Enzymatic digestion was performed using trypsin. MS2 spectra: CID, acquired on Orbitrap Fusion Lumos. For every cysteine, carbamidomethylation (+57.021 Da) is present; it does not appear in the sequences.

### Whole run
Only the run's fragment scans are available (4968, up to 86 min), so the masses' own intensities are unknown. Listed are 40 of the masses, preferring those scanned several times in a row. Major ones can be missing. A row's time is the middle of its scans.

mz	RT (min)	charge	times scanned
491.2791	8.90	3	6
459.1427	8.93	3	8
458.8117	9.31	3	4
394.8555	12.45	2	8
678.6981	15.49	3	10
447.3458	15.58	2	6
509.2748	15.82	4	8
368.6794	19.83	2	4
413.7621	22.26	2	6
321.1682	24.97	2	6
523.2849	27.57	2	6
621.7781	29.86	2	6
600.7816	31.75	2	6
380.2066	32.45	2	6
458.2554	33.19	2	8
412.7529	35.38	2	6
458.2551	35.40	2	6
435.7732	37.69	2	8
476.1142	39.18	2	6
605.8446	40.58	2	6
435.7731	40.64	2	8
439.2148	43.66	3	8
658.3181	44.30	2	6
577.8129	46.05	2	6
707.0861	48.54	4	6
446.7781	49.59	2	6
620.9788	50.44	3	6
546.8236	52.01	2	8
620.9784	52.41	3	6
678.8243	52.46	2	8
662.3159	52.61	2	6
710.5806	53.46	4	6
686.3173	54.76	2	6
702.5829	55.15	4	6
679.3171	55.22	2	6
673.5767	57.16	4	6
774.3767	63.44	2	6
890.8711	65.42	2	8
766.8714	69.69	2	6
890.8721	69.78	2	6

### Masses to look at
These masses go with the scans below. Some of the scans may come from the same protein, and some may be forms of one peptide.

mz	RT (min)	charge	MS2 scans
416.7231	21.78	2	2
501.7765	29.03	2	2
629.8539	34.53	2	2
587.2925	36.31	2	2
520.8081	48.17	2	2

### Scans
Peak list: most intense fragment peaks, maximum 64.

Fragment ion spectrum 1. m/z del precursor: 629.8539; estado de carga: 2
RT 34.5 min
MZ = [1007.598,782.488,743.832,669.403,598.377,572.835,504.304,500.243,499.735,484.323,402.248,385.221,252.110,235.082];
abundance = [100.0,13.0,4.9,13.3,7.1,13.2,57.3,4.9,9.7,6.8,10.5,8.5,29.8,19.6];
Fragment matches: 1007.598 y9; 504.304 y9++; 252.110 b2; 235.082 b2-NH3; 669.403 y6; 572.835 y10++; 782.488 y7; 484.323 y4
First choice: NHPQLANPLVR, 99%

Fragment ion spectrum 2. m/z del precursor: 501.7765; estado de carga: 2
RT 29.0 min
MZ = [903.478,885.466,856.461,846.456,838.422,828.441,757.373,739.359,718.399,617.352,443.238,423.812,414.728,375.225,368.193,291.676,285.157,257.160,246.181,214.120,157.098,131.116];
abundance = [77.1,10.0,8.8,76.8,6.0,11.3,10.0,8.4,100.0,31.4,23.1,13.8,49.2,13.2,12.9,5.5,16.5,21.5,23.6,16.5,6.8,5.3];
Fragment matches: 718.399 y6; 903.478 y9; 846.456 y8; 414.728 y8-H2O++; 617.352 y5; 246.181 y2; 443.238 y9-H2O++; 257.160 a4; 214.120 b3; 285.157 b4; 375.225 y3; 368.193 b5-H2O; 828.441 y8-H2O; 885.466 y9-H2O; 757.373 b8; 739.359 b8-H2O; 157.098 b2
First choice: VGGATEIEVK, 99%

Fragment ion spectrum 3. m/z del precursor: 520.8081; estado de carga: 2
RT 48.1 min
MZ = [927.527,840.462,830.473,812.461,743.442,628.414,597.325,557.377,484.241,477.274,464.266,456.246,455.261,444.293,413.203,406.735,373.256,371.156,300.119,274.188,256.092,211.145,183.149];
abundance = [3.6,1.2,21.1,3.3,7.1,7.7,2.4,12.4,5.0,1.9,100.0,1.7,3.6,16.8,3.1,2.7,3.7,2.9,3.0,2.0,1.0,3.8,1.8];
Fragment matches: 464.266 y9++; 830.473 y8; 444.293 y4; 557.377 y5; 628.414 y6; 743.442 y7; 484.241 b5; 211.145 b2; 373.256 y3; 455.261 y9-H2O++; 927.527 y9; 812.461 y8-H2O; 413.203 b4; 300.119 int(PSD); 371.156 int(PSDA); 406.735 y8-H2O++; 597.325 b6; 274.188 y2; 183.149 a2; 456.246 a5
First choice: LPSDAIAVVR, 99%

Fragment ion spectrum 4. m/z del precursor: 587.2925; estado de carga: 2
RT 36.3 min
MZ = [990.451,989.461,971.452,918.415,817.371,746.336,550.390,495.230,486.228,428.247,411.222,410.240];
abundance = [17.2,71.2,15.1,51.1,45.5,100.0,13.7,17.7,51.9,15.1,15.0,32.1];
Fragment matches: 746.336 y6; 989.461 y9; 486.228 y9-H2O++; 918.415 y8; 817.371 y7; 410.240 b5-H2O; 495.230 y9++; 428.247 b5; 971.452 y9-H2O; 411.222 y3
First choice: AIATAYGDYTK, 99%

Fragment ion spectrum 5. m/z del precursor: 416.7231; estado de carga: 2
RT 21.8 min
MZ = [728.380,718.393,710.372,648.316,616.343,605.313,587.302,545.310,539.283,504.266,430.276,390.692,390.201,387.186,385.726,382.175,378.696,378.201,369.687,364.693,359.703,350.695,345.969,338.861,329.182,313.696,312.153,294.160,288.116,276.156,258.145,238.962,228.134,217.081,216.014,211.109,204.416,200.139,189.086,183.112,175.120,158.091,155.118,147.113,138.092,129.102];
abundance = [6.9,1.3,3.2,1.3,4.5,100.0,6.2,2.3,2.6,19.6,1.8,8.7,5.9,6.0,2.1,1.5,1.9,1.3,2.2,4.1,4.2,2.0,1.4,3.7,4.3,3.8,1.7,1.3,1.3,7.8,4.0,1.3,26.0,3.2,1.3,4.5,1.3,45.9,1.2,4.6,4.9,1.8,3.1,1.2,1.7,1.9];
Fragment matches: 605.313 y5; 200.139 a2; 228.134 b2; 504.266 y4; 276.156 y2; 587.302 y5-H2O; 387.186 y3-H2O; 211.109 b2-NH3; 329.182 b3; 359.703 y6++; 258.145 y2-H2O; 539.283 b5-H2O; 350.695 y6-H2O++; 129.102 y1-H2O; 312.153 b3-NH3; 718.393 y6; 147.113 y1
First choice: NLTVQ(deam)EK, 95%

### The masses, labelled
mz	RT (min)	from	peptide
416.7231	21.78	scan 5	NLTVQ(deam)EK
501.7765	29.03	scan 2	VGGATEIEVK
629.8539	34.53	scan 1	NHPQLANPLVR
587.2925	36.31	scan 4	AIATAYGDYTK
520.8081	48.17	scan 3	LPSDAIAVVR